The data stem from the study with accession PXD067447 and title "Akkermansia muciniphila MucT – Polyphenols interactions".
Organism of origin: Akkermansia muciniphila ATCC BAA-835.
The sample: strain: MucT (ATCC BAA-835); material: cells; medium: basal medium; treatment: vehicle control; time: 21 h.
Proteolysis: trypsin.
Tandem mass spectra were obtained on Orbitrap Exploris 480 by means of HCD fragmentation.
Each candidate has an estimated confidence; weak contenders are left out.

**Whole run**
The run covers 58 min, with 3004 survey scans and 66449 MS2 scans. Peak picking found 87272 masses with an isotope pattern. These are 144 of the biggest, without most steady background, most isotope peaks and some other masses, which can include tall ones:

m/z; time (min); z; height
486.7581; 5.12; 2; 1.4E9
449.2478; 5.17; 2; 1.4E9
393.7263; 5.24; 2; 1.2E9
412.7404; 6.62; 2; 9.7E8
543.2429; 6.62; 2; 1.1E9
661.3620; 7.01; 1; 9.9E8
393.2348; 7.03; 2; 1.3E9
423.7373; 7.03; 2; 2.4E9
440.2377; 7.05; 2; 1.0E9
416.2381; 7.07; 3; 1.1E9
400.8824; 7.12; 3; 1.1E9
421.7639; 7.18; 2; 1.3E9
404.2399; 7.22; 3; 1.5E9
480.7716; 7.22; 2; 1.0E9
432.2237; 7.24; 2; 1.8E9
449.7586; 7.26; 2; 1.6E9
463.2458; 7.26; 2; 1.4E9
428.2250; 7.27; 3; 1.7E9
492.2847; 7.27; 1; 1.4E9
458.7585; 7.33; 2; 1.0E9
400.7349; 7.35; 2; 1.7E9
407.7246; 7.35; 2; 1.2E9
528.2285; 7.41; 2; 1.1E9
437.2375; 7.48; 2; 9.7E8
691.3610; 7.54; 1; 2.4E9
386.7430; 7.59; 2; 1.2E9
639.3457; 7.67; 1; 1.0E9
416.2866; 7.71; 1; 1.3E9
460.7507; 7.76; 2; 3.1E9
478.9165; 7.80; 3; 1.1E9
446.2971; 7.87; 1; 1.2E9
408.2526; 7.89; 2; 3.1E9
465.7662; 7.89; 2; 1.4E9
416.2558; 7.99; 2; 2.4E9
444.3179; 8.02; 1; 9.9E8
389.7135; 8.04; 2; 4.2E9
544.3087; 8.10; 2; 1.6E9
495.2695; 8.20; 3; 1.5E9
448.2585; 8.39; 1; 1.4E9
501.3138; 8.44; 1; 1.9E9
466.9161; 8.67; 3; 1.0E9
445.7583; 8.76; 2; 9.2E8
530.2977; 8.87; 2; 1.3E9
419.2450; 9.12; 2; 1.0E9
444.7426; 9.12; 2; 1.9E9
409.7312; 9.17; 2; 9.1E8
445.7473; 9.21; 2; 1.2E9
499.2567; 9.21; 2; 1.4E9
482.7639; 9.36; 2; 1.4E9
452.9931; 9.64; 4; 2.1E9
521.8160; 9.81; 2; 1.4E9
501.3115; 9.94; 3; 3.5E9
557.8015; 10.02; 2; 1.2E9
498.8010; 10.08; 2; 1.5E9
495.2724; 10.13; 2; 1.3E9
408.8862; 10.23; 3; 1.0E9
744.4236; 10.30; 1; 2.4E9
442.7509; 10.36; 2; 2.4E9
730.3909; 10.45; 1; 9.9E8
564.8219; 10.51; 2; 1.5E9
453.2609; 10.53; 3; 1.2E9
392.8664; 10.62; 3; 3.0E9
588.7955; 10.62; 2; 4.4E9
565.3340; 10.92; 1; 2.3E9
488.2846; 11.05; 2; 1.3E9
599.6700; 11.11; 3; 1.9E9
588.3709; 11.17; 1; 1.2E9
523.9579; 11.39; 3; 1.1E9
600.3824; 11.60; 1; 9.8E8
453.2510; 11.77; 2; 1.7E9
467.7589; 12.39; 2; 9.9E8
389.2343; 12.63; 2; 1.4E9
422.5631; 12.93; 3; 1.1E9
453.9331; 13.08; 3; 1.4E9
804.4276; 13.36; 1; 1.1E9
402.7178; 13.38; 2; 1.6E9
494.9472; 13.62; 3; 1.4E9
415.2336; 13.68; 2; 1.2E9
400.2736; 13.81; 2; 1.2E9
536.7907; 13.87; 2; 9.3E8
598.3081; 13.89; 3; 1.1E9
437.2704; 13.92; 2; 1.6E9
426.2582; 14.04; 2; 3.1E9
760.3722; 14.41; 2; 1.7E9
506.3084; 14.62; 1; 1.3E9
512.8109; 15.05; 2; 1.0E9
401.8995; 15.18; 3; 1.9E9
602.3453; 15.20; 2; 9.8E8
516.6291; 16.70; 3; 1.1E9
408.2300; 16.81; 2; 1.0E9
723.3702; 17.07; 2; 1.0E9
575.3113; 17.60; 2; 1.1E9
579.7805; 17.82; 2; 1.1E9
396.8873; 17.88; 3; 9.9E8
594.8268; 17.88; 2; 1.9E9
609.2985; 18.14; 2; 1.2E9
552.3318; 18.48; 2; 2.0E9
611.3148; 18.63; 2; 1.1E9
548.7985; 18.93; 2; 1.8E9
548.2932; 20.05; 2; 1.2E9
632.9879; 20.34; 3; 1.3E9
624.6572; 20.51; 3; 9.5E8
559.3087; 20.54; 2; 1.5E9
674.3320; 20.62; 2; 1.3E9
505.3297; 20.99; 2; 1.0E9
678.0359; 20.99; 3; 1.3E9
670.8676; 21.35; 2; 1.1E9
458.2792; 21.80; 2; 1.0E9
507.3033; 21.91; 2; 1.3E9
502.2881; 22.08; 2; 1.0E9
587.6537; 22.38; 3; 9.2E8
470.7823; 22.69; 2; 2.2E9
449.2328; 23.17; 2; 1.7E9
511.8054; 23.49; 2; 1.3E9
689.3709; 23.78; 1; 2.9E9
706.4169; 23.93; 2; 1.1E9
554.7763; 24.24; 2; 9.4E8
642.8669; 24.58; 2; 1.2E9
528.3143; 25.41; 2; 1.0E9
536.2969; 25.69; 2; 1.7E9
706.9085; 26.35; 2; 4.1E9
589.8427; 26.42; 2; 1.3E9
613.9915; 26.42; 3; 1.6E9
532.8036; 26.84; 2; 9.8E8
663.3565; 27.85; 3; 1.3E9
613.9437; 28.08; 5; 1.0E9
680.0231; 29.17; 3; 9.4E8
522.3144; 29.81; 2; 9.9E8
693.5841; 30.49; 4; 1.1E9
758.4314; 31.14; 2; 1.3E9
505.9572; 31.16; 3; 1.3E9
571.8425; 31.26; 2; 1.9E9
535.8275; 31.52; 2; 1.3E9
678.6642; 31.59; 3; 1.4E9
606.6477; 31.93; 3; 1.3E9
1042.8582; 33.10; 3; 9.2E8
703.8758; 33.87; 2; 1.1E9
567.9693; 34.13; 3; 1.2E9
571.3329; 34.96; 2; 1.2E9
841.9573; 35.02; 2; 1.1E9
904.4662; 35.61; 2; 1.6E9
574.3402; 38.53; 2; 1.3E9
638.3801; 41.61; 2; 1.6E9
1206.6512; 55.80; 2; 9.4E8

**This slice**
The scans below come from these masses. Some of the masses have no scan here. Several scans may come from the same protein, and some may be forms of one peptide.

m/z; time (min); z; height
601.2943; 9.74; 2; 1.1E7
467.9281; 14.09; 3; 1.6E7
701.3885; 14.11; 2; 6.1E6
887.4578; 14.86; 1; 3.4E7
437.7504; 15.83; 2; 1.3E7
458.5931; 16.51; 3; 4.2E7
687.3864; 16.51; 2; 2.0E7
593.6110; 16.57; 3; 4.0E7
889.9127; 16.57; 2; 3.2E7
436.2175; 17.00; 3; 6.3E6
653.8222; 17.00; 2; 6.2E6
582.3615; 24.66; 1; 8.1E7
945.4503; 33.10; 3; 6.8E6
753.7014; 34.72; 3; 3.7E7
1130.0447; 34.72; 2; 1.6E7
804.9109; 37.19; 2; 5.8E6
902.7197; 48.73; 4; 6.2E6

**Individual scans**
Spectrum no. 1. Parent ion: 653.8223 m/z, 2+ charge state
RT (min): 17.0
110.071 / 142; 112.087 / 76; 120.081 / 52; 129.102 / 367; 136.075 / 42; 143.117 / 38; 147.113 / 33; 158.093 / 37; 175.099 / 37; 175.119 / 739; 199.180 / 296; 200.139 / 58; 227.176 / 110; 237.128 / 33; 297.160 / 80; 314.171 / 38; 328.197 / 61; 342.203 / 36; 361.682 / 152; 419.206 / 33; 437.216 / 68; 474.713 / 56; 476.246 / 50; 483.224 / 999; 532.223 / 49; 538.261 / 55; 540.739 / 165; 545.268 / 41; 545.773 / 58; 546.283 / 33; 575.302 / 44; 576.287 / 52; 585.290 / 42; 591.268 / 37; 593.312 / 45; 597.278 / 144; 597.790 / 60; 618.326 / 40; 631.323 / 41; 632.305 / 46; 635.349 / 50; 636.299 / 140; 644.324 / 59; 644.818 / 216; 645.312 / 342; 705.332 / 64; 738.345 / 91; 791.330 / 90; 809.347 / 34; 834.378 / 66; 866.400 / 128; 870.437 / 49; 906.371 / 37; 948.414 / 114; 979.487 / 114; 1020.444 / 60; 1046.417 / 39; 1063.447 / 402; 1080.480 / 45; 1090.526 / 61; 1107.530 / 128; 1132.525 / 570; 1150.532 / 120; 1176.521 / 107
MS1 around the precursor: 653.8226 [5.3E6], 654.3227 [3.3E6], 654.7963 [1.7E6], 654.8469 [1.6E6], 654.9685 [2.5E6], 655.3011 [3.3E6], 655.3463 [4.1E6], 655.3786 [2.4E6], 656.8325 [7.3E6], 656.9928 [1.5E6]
Top hit: LLDNEERFDR
Estimated probability: 0.99
Other possibilities: none
Source protein: RNA polymerase sigma factor SigA (sigA, B2UM02)
Ion assignments:
112.087  imm R-NH3
120.081  imm F
158.093  y1-NH3+
175.119  y1+
199.180  a2+
227.176  b2+
342.203  b3+
361.682  y5++
419.206  y3-H2O+
437.216  y3+
474.713  y7-NH3++
483.224  y7++
532.223  y8-NH3++
540.739  y8++
575.302  y4-H2O+
576.287  y4-NH3+
585.290  b5+
593.312  y4+
597.278  y9++
644.818  parent-H2O++
645.312  parent-NH3++
705.332  y5-NH3+
834.378  y6-NH3+
870.437  b7+
948.414  y7-NH3+
1063.447  y8-NH3+
1080.480  y8+
1132.525  b9+
1176.521  y9-NH3+

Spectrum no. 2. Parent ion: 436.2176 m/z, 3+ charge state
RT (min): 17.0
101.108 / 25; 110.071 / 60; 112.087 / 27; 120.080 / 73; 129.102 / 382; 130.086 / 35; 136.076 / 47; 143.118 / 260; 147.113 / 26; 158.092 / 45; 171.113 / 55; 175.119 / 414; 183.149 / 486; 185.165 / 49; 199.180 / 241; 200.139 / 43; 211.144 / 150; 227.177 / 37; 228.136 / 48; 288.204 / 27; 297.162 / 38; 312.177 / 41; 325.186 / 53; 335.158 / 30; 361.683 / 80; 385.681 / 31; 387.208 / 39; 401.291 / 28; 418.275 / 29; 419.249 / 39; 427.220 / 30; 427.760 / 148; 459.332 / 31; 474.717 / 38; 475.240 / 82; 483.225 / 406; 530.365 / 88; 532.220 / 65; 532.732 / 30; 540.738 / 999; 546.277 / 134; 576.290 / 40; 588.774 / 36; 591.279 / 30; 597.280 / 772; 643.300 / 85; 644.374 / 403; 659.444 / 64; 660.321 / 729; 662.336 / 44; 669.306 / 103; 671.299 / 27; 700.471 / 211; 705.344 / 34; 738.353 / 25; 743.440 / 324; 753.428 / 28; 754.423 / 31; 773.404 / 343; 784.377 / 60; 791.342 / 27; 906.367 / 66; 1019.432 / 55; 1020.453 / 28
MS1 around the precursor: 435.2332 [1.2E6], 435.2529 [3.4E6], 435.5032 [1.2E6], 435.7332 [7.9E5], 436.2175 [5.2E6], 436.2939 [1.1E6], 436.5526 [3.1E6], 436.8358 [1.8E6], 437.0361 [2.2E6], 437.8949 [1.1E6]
The same neutral mass as scan 1, in a different charge state and at about the same time. Shared peaks include scan 1's b2+, y1+, y5++, y7++, y8++ and y9++.
Top hit: LLDNEERFDR
Estimated probability: 0.99
Other possibilities: none
Source protein: RNA polymerase sigma factor SigA (sigA, B2UM02)
Ion assignments:
112.087  imm R-NH3
120.080  imm F
158.092  y1-NH3+
175.119  y1+
199.180  a2+
227.177  b2+
297.162  y4++
361.683  y5++
474.717  y7-NH3++
483.225  y7++
532.220  y8-NH3++
540.738  y8++
576.290  y4-NH3+
588.774  y9-NH3++
597.280  y9++

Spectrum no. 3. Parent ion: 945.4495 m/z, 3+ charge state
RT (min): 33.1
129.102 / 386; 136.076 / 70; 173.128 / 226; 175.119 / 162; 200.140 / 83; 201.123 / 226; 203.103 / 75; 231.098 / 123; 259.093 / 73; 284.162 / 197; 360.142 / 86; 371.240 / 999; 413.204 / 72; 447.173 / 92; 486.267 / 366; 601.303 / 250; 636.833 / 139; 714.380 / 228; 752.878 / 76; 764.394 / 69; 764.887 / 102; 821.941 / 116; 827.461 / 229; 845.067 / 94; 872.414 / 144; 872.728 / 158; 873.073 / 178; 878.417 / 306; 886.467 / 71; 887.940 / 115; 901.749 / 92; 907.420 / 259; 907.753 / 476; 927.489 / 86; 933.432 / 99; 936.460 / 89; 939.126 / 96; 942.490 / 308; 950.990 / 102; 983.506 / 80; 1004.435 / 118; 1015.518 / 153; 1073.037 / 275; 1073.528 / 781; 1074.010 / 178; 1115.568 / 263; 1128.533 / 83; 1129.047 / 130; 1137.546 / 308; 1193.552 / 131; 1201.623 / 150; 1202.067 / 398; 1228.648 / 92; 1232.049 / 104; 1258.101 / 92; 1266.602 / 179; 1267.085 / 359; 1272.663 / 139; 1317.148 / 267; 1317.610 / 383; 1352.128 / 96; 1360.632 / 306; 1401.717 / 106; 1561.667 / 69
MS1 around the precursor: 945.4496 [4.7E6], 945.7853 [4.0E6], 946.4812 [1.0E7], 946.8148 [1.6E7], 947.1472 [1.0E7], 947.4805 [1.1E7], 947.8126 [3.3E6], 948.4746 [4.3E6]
Top hit: ISTEEEDEEEKLEAKMDILDDPVR as its M+1 isotope
Estimated probability: 0.99
Other possibilities: none
Source protein: RNA polymerase sigma factor SigA (sigA, B2UM02)
Ion assignments:
173.128  a2+
175.119  y1+
200.140  int. AK
201.123  b2+
203.103  int. TE-CO
231.098  int. TE
259.093  int. EE
284.162  b3-H2O+
360.142  int. TEE
371.240  y3+
413.204  b4-H2O+
447.173  int. STEE
486.267  y4+
601.303  y5+
636.833  y11++
714.380  y6+
821.941  y14++
827.461  y7+
886.467  y15++
907.420  y23+++
907.753  y23+++ isotope
939.126  parent-H2O+++
942.490  y8+
950.990  y16++
1015.518  y17++
1073.037  y18++
1073.528  y9+
1128.533  y19-H2O++
1129.047  y19-NH3++
1137.546  y19++
1193.552  y20-NH3++
1201.623  y10+
1202.067  y20++
1232.049  b21++
1266.602  y21++
1272.663  y11+
1352.128  y23-NH3++
1360.632  y23++
1401.717  y12+
1561.667  b13+

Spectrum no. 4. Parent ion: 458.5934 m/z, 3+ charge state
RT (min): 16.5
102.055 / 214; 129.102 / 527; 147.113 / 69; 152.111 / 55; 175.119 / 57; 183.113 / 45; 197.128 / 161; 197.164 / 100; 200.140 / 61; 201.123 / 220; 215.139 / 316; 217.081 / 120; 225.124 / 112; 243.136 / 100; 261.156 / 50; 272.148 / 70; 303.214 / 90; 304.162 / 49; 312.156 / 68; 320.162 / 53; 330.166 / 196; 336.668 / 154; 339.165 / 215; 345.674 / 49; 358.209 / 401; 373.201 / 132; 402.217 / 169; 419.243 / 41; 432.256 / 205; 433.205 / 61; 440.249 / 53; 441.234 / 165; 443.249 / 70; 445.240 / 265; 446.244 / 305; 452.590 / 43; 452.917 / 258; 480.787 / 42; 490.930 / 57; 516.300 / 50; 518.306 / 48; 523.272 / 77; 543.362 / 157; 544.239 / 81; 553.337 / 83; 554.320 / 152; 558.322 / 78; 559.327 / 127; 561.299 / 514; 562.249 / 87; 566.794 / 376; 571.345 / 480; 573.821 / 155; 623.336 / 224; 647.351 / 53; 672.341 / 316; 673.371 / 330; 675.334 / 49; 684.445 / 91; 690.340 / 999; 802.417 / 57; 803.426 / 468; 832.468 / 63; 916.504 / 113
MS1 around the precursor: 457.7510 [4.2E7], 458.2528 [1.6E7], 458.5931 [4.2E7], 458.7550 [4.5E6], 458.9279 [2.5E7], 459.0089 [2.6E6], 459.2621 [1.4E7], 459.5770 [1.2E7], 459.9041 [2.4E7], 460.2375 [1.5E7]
Top hit: KLSEILEEERK
Estimated probability: 0.99
Other possibilities: none
Source protein: RNA polymerase sigma factor SigA (sigA, B2UM02)
Ion assignments:
102.055  imm E
129.102  y1-H2O+
147.113  y1+
152.111  y2++
183.113  int. LS-H2O
201.123  int. LS
217.081  int. SE
272.148  y4-H2O++
303.214  y2+
312.156  int. LSE-H2O
330.166  int. LSE
336.668  y5-H2O++
345.674  y5++
402.217  y6++
432.256  y3+
440.249  b4-H2O+
441.234  b4-NH3+
443.249  int. LSEI
452.590  parent-H2O+++
452.917  parent-NH3+++
523.272  y8++
544.239  int. EEER
553.337  b5-H2O+
554.320  b5-NH3+
561.299  y4+
566.794  y9++
571.345  b5+
623.336  y10++
690.340  y5+
803.426  y6+
916.504  y7+
Probable second peptide in the scan: ELNLSPGGK, 2+, precursor 457.75. Ions: b2+ 243.136, y3+ 261.156, y4+ 358.209, y5+ 445.240, y6+ 558.322

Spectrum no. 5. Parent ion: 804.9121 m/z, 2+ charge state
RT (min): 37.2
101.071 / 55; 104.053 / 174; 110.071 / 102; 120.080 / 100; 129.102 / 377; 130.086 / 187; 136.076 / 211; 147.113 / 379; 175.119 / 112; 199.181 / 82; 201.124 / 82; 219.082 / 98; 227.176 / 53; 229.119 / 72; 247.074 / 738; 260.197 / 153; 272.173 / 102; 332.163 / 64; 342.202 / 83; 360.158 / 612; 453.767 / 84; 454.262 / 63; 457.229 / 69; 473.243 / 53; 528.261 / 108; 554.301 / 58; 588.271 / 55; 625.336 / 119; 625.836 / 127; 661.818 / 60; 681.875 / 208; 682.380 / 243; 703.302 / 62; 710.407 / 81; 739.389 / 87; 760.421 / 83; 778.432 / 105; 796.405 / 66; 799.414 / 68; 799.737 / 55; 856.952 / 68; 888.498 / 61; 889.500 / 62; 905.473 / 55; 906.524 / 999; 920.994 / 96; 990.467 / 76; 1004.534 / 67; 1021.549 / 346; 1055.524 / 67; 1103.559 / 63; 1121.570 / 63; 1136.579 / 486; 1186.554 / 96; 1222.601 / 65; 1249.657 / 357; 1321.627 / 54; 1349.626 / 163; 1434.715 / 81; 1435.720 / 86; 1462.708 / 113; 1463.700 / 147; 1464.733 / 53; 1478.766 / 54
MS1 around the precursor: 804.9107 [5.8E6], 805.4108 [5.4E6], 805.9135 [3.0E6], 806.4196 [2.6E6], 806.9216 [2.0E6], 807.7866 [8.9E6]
Top hit: MDILDDPVRMYLK
Estimated probability: 0.99
Other possibilities: none
Source protein: RNA polymerase sigma factor SigA (sigA, B2UM02)
Ion assignments:
104.053  imm M
129.102  y1-H2O+
130.086  y1-NH3+
136.076  imm Y
147.113  y1+
199.181  int. IL-CO
201.124  int. DI-CO
219.082  a2+
227.176  int. IL
229.119  int. DI
247.074  b2+
260.197  y2+
332.163  a3+
342.202  int. DIL
360.158  b3+
453.767  y7++
457.229  int. DILD
473.243  b4+
528.261  b9++
554.301  y4+
588.271  b5+
625.336  y10++
625.836  y10++ isotope
681.875  y11++
682.380  y11++ isotope
703.302  b6+
710.407  y5+
739.389  y12++
760.421  int. PVRMYL
796.405  parent-NH3++
889.500  y7-NH3+
906.524  y7+
1004.534  y8-NH3+
1021.549  y8+
1055.524  b9+
1136.579  y9+
1186.554  b10+
1249.657  y10+
1321.627  a11+
1349.626  b11+
1434.715  a12+
1435.720  a12+ isotope
1462.708  b12+
1463.700  b12+ isotope

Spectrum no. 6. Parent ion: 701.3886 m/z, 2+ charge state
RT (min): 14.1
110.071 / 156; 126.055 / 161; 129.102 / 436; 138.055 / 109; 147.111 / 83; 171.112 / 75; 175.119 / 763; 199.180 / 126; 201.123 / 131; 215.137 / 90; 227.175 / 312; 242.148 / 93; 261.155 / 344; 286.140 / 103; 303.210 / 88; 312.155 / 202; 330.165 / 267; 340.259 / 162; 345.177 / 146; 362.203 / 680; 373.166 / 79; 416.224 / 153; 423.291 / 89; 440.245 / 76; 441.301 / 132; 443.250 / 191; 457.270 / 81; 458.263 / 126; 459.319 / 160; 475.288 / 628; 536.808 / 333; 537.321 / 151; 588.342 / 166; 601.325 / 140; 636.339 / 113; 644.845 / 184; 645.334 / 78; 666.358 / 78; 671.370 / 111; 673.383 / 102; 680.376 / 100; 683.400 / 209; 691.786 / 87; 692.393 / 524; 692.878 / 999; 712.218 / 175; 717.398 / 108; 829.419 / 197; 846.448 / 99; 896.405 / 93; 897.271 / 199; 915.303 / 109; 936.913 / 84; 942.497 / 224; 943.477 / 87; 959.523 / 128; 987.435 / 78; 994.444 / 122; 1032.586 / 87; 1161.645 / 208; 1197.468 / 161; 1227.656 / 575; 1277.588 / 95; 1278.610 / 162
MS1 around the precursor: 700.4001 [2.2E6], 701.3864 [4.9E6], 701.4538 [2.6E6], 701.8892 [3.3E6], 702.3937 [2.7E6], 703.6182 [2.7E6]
Top hit: LSEILEEERKR
Estimated probability: 0.99
Other possibilities: none
Source protein: RNA polymerase sigma factor SigA (sigA, B2UM02)
Ion assignments:
175.119  y1+
199.180  int. IL-CO
201.123  b2+
227.175  int. IL
303.210  y2+
312.155  b3-H2O+
330.165  b3+
441.301  y3-H2O+
443.250  b4+
459.319  y3+
536.808  y8++
601.325  y9++
636.339  y10-NH3++
644.845  y10++
692.878  parent-NH3++
717.398  y5+
829.419  y6-NH3+
846.448  y6+
942.497  y7-NH3+
959.523  y7+
1227.656  b10+

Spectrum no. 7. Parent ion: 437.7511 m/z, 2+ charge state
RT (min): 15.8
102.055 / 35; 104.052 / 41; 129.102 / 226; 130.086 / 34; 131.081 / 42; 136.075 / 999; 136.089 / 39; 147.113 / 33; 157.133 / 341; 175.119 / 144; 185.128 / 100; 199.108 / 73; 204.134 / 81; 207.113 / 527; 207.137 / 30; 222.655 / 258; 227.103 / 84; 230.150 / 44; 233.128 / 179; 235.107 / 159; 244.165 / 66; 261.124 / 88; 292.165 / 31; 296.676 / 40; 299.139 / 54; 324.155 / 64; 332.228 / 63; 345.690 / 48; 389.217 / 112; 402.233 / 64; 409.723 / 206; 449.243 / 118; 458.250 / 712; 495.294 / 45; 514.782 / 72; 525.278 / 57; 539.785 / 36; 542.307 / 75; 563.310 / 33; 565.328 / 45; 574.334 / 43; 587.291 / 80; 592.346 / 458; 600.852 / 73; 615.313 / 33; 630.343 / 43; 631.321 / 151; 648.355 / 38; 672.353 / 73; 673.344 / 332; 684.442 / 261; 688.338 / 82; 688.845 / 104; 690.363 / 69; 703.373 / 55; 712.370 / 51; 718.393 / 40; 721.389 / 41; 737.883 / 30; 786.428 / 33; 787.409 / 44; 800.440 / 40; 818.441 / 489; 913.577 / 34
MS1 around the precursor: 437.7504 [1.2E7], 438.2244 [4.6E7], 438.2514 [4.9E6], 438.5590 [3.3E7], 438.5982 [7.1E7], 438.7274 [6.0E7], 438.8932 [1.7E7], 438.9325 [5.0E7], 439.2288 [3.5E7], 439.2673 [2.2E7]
Top hit: AIMDRLR
Estimated probability: 0.90
Other possibilities: none
Source protein: RNA polymerase sigma factor SigA (sigA, B2UM02)
Ion assignments:
104.052  imm M
157.133  a2+
175.119  y1+
185.128  b2+
345.690  y5++
402.233  y6++
542.307  y4-NH3+
587.291  b5+
672.353  y5-H2O+
673.344  y5-NH3+
690.363  y5+
786.428  y6-NH3+
Probable second peptide in the scan: AYYPPEPYKGK, 3+, precursor 438.22. Ions: y1+ 147.113, y2+ 204.134, b2+ 235.107, y3+ 332.228, y4+ 495.294, y5+ 592.346, y6+ 721.389, y7+ 818.441

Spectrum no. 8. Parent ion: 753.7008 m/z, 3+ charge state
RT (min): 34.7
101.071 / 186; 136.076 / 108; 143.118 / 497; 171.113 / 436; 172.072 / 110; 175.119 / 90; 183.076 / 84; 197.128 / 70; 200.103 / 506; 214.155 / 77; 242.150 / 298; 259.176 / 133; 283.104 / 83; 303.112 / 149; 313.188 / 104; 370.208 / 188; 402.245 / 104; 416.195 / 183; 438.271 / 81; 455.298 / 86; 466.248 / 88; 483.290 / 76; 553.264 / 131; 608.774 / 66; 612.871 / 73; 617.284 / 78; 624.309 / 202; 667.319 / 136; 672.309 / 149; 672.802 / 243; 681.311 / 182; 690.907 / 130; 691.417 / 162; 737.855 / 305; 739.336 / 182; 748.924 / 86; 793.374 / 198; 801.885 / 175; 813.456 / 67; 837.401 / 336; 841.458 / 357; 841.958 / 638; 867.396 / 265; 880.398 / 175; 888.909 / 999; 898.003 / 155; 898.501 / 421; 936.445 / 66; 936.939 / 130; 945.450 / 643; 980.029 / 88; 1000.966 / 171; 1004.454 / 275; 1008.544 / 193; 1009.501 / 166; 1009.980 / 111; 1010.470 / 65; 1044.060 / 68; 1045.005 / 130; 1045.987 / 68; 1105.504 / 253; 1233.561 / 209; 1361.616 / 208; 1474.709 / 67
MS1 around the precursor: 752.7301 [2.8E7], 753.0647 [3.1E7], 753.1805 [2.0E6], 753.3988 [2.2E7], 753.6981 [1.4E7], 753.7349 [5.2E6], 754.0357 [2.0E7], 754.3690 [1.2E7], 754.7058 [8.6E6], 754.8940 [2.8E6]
Top hit: GLAQLCAQIQQTHQDASGSFR
Estimated probability: 0.99
Other possibilities: none
Source protein: RNA polymerase sigma factor SigA (sigA, B2UM02)
Ion assignments:
101.071  imm Q
143.118  a2+
171.113  b2+
175.119  y1+
200.103  int. AQ
214.155  a3+
242.150  b3+
303.112  int. CAQ
313.188  int. LAQ
370.208  b4+
416.195  int. AQLC
455.298  a5+
483.290  b5+
608.774  y11-NH3++
617.284  y11++
624.309  y6+
672.309  y12-H2O++
672.802  y12-NH3++
681.311  y12++
737.855  y13++
739.336  y7+
793.374  y14-NH3++
801.885  y14++
837.401  y15++
867.396  y8+
880.398  y16-NH3++
888.909  y16++
936.445  y17-H2O++
936.939  y17-NH3++
945.450  y17++
1000.966  y18-NH3++
1004.454  y9+
1045.005  y19++
1105.504  y10+
1233.561  y11+
1361.616  y12+
1474.709  y13+

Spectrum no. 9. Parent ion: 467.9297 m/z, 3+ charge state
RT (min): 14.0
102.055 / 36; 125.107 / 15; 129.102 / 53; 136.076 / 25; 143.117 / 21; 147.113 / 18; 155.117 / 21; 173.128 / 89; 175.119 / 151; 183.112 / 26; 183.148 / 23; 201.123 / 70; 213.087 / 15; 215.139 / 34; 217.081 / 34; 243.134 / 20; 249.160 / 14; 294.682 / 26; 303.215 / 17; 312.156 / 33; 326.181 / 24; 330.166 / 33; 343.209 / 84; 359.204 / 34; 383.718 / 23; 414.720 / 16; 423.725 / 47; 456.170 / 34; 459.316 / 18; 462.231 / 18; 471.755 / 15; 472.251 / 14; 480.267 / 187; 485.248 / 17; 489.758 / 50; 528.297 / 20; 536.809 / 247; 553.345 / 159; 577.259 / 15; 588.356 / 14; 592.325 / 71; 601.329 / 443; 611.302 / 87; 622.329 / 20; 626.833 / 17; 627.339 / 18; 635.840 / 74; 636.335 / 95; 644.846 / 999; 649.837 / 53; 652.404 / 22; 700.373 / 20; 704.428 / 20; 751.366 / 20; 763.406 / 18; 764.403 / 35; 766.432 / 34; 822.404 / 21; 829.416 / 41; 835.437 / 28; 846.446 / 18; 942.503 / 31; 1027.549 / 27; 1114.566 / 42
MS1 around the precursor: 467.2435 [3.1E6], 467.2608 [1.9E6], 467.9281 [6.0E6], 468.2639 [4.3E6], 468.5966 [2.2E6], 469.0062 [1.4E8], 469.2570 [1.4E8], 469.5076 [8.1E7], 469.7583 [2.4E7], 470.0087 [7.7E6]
Same neutral mass as scan 6, in a different charge state and at about the same time. Recurring here: scan 6's b3+, y1+, y2+, y3+, y6+, y8++, y9++ and y10++.
Top hit: LSEILEEERKR
Estimated probability: 0.99
Other possibilities: none
Source protein: RNA polymerase sigma factor SigA (sigA, B2UM02)
Ion assignments:
102.055  imm E
173.128  a2+
175.119  y1+
183.112  b2-H2O+
201.123  b2+
215.139  int. EI-CO
217.081  int. SE
243.134  int. EI
294.682  y4++
303.215  y2+
312.156  b3-H2O+
330.166  b3+
359.204  y5++
414.720  y6-H2O++
423.725  y6++
459.316  y3+
471.755  y7-NH3++
480.267  y7++
528.297  y8-NH3++
536.809  y8++
588.356  y4+
592.325  y9-H2O++
601.329  y9++
635.840  y10-H2O++
636.335  y10-NH3++
644.846  y10++
700.373  y5-NH3+
829.416  y6-NH3+
846.446  y6+
942.503  y7-NH3+

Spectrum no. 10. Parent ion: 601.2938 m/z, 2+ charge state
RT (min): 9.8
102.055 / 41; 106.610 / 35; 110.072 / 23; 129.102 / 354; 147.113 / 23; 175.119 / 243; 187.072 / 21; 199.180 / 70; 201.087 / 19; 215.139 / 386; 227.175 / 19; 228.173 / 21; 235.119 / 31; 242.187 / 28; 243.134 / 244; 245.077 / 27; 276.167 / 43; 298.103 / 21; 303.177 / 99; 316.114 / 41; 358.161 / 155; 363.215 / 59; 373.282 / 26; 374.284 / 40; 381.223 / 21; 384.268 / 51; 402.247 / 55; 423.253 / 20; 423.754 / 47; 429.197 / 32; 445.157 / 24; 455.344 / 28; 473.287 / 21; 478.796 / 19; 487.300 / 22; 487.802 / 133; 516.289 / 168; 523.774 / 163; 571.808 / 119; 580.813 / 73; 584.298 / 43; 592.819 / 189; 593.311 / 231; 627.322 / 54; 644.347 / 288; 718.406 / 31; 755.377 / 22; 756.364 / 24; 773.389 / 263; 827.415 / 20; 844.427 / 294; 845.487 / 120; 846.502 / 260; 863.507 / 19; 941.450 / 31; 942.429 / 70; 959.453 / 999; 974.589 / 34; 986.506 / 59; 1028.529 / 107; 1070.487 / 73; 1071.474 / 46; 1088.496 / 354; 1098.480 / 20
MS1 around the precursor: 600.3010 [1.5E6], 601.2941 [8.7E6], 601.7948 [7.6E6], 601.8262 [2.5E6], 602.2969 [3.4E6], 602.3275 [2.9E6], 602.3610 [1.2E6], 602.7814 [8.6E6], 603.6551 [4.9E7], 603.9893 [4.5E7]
Top hit: IEDAEQNVQR
Estimated probability: 0.99
Other possibilities: none
Source protein: RNA polymerase sigma factor SigA (sigA, B2UM02)
Ion assignments:
102.055  imm E
175.119  y1+
187.072  int. DA
201.087  int. AE
215.139  a2+
243.134  b2+
245.077  int. ED
298.103  int. EDA-H2O
303.177  y2+
316.114  int. EDA
358.161  b3+
402.247  y3+
429.197  b4+
445.157  int. EDAE
516.289  y4+
627.322  y5-NH3+
644.347  y5+
755.377  y6-H2O+
756.364  y6-NH3+
773.389  y6+
844.427  y7+
941.450  y8-H2O+
942.429  y8-NH3+
959.453  y8+
1070.487  y9-H2O+
1071.474  y9-NH3+
1088.496  y9+

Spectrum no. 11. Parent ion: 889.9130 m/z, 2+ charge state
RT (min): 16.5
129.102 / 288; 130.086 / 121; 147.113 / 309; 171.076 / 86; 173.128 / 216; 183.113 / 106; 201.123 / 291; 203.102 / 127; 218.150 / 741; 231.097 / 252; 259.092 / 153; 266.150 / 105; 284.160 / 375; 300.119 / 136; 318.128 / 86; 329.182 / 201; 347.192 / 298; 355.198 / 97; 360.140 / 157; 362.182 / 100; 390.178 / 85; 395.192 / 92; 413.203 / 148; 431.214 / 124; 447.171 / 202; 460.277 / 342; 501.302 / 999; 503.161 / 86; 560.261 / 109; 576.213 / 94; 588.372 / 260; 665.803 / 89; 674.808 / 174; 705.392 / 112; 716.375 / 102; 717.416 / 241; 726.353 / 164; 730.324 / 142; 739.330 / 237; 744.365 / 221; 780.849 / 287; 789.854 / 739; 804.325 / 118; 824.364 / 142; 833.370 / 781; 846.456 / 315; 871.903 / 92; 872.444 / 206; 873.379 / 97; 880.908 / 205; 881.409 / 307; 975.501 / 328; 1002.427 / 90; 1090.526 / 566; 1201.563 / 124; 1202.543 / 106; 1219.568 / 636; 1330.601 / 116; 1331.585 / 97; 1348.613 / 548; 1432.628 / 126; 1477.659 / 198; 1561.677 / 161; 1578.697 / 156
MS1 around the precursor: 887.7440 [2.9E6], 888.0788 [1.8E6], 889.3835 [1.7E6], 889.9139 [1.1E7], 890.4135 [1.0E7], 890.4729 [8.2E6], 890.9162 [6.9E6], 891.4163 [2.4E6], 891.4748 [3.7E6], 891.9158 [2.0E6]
Top hit: ISTEEEDEEEKLEAK
Estimated probability: 0.99
Other possibilities: none
Source protein: RNA polymerase sigma factor SigA (sigA, B2UM02)
Ion assignments:
129.102  y1-H2O+
130.086  y1-NH3+
147.113  y1+
173.128  a2+
183.113  b2-H2O+
201.123  b2+
203.102  int. TE-CO
218.150  y2+
231.097  int. TE
259.092  int. EE
284.160  b3-H2O+
300.119  int. STE-H2O
318.128  int. STE
329.182  y3-H2O+
347.192  y3+
360.140  int. TEE
413.203  b4-H2O+
431.214  b4+
447.171  int. STEE
460.277  y4+
503.161  int. EEED
560.261  b5+
588.372  y5+
665.803  y11-H2O++
674.808  y11++
717.416  y6+
730.324  y12-H2O++
739.330  y12++
780.849  y13-H2O++
789.854  y13++
804.325  b7+
824.364  y14-H2O++
833.370  y14++
846.456  y7+
880.908  parent-H2O++
881.409  parent-H2O++ isotope
975.501  y8+
1090.526  y9+
1201.563  y10-H2O+
1202.543  y10-NH3+
1219.568  y10+
1330.601  y11-H2O+
1331.585  y11-NH3+
1348.613  y11+
1432.628  b12+
1477.659  y12+
1561.677  b13+
1578.697  y13+

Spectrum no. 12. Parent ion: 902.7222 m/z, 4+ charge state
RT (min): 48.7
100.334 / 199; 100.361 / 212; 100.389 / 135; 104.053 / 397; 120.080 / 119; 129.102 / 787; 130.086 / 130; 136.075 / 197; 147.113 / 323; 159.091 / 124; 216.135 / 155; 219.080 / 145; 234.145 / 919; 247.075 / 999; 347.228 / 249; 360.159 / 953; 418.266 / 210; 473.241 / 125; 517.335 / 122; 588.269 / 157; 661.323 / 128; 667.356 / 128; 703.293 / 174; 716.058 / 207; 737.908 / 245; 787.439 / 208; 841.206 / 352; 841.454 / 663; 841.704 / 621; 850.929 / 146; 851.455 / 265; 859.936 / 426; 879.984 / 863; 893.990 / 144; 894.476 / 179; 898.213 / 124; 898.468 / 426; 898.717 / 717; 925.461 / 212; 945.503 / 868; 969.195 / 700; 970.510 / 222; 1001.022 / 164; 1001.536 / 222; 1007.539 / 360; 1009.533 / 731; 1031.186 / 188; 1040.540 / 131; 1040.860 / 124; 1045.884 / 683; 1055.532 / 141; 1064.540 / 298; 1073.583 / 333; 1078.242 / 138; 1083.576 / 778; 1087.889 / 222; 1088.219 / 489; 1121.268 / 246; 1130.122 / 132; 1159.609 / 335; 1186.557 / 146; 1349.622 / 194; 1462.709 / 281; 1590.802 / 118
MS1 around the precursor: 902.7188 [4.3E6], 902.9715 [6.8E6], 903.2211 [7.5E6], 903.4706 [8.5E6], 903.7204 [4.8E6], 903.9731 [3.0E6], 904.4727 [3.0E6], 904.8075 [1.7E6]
Against scan 5, the neutral mass is about 1999.05 Da heavier. The peaks in common include scan 5's b3+, b4+, b5+, b6+, b10+, b11+, b12+ and y1+.
Top hit: MDILDDPVRMYLKQMGQVSLLTREEEVAISK
Estimated probability: 0.99
Other possibilities: none
Source protein: RNA polymerase sigma factor SigA (sigA, B2UM02)
Ion assignments:
104.053  imm M
129.102  y1-H2O+
130.086  y1-NH3+
136.075  imm Y
147.113  y1+
216.135  y2-H2O+
219.080  a2+
234.145  y2+
247.075  b2+
347.228  y3+
360.159  b3+
418.266  y4+
473.241  b4+
517.335  y5+
588.269  b5+
703.293  b6+
716.058  y19+++
737.908  y13++
787.439  y14++
841.206  y29++++
841.454  y29++++ isotope
841.704  y29++++ 2nd isotope
850.929  b14-H2O++
859.936  b14++
879.984  y16++
898.213  parent-H2O++++
898.468  parent-NH3++++
898.717  parent-NH3++++ isotope
925.461  b15++
945.503  y17++
969.195  y25+++
1001.022  y18-NH3++
1007.539  y26+++
1009.533  y18++
1031.186  b26+++
1045.884  y27+++
1073.583  y19++
1083.576  y28+++
1087.889  b28+++
1088.219  b28+++ isotope
1121.268  y29+++
1130.122  y20++
1159.609  y30+++
1186.557  b10+
1349.622  b11+
1462.709  b12+
1590.802  b13+

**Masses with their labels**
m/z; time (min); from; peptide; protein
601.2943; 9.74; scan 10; IEDAEQNVQR; sigA
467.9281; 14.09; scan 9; LSEILEEERKR; sigA
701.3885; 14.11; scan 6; LSEILEEERKR; sigA
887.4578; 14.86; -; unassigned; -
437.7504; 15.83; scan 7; AIMDRLR; sigA
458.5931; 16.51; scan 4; KLSEILEEERK; sigA
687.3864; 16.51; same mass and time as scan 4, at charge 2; KLSEILEEERK; sigA
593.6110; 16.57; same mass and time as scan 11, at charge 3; ISTEEEDEEEKLEAK; sigA
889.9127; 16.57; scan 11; ISTEEEDEEEKLEAK; sigA
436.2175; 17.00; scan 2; LLDNEERFDR; sigA
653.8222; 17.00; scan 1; LLDNEERFDR; sigA
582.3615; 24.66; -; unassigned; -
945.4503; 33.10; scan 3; ISTEEEDEEEKLEAKMDILDDPVR as its M+1 isotope; sigA
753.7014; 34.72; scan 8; GLAQLCAQIQQTHQDASGSFR; sigA
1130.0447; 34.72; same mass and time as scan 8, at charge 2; GLAQLCAQIQQTHQDASGSFR; sigA
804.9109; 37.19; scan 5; MDILDDPVRMYLK; sigA
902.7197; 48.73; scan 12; MDILDDPVRMYLKQMGQVSLLTREEEVAISK; sigA

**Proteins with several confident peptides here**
- Scans 1, 2, 3, 4, 5, 6, 7, 8, 9, 10, 11 and 12: 10 peptides of RNA polymerase sigma factor SigA (sigA, B2UM02). These scans cover residues 131-142, 195-201, 222-267, 269-278, 297-306 and 322-342 of its 688 residues.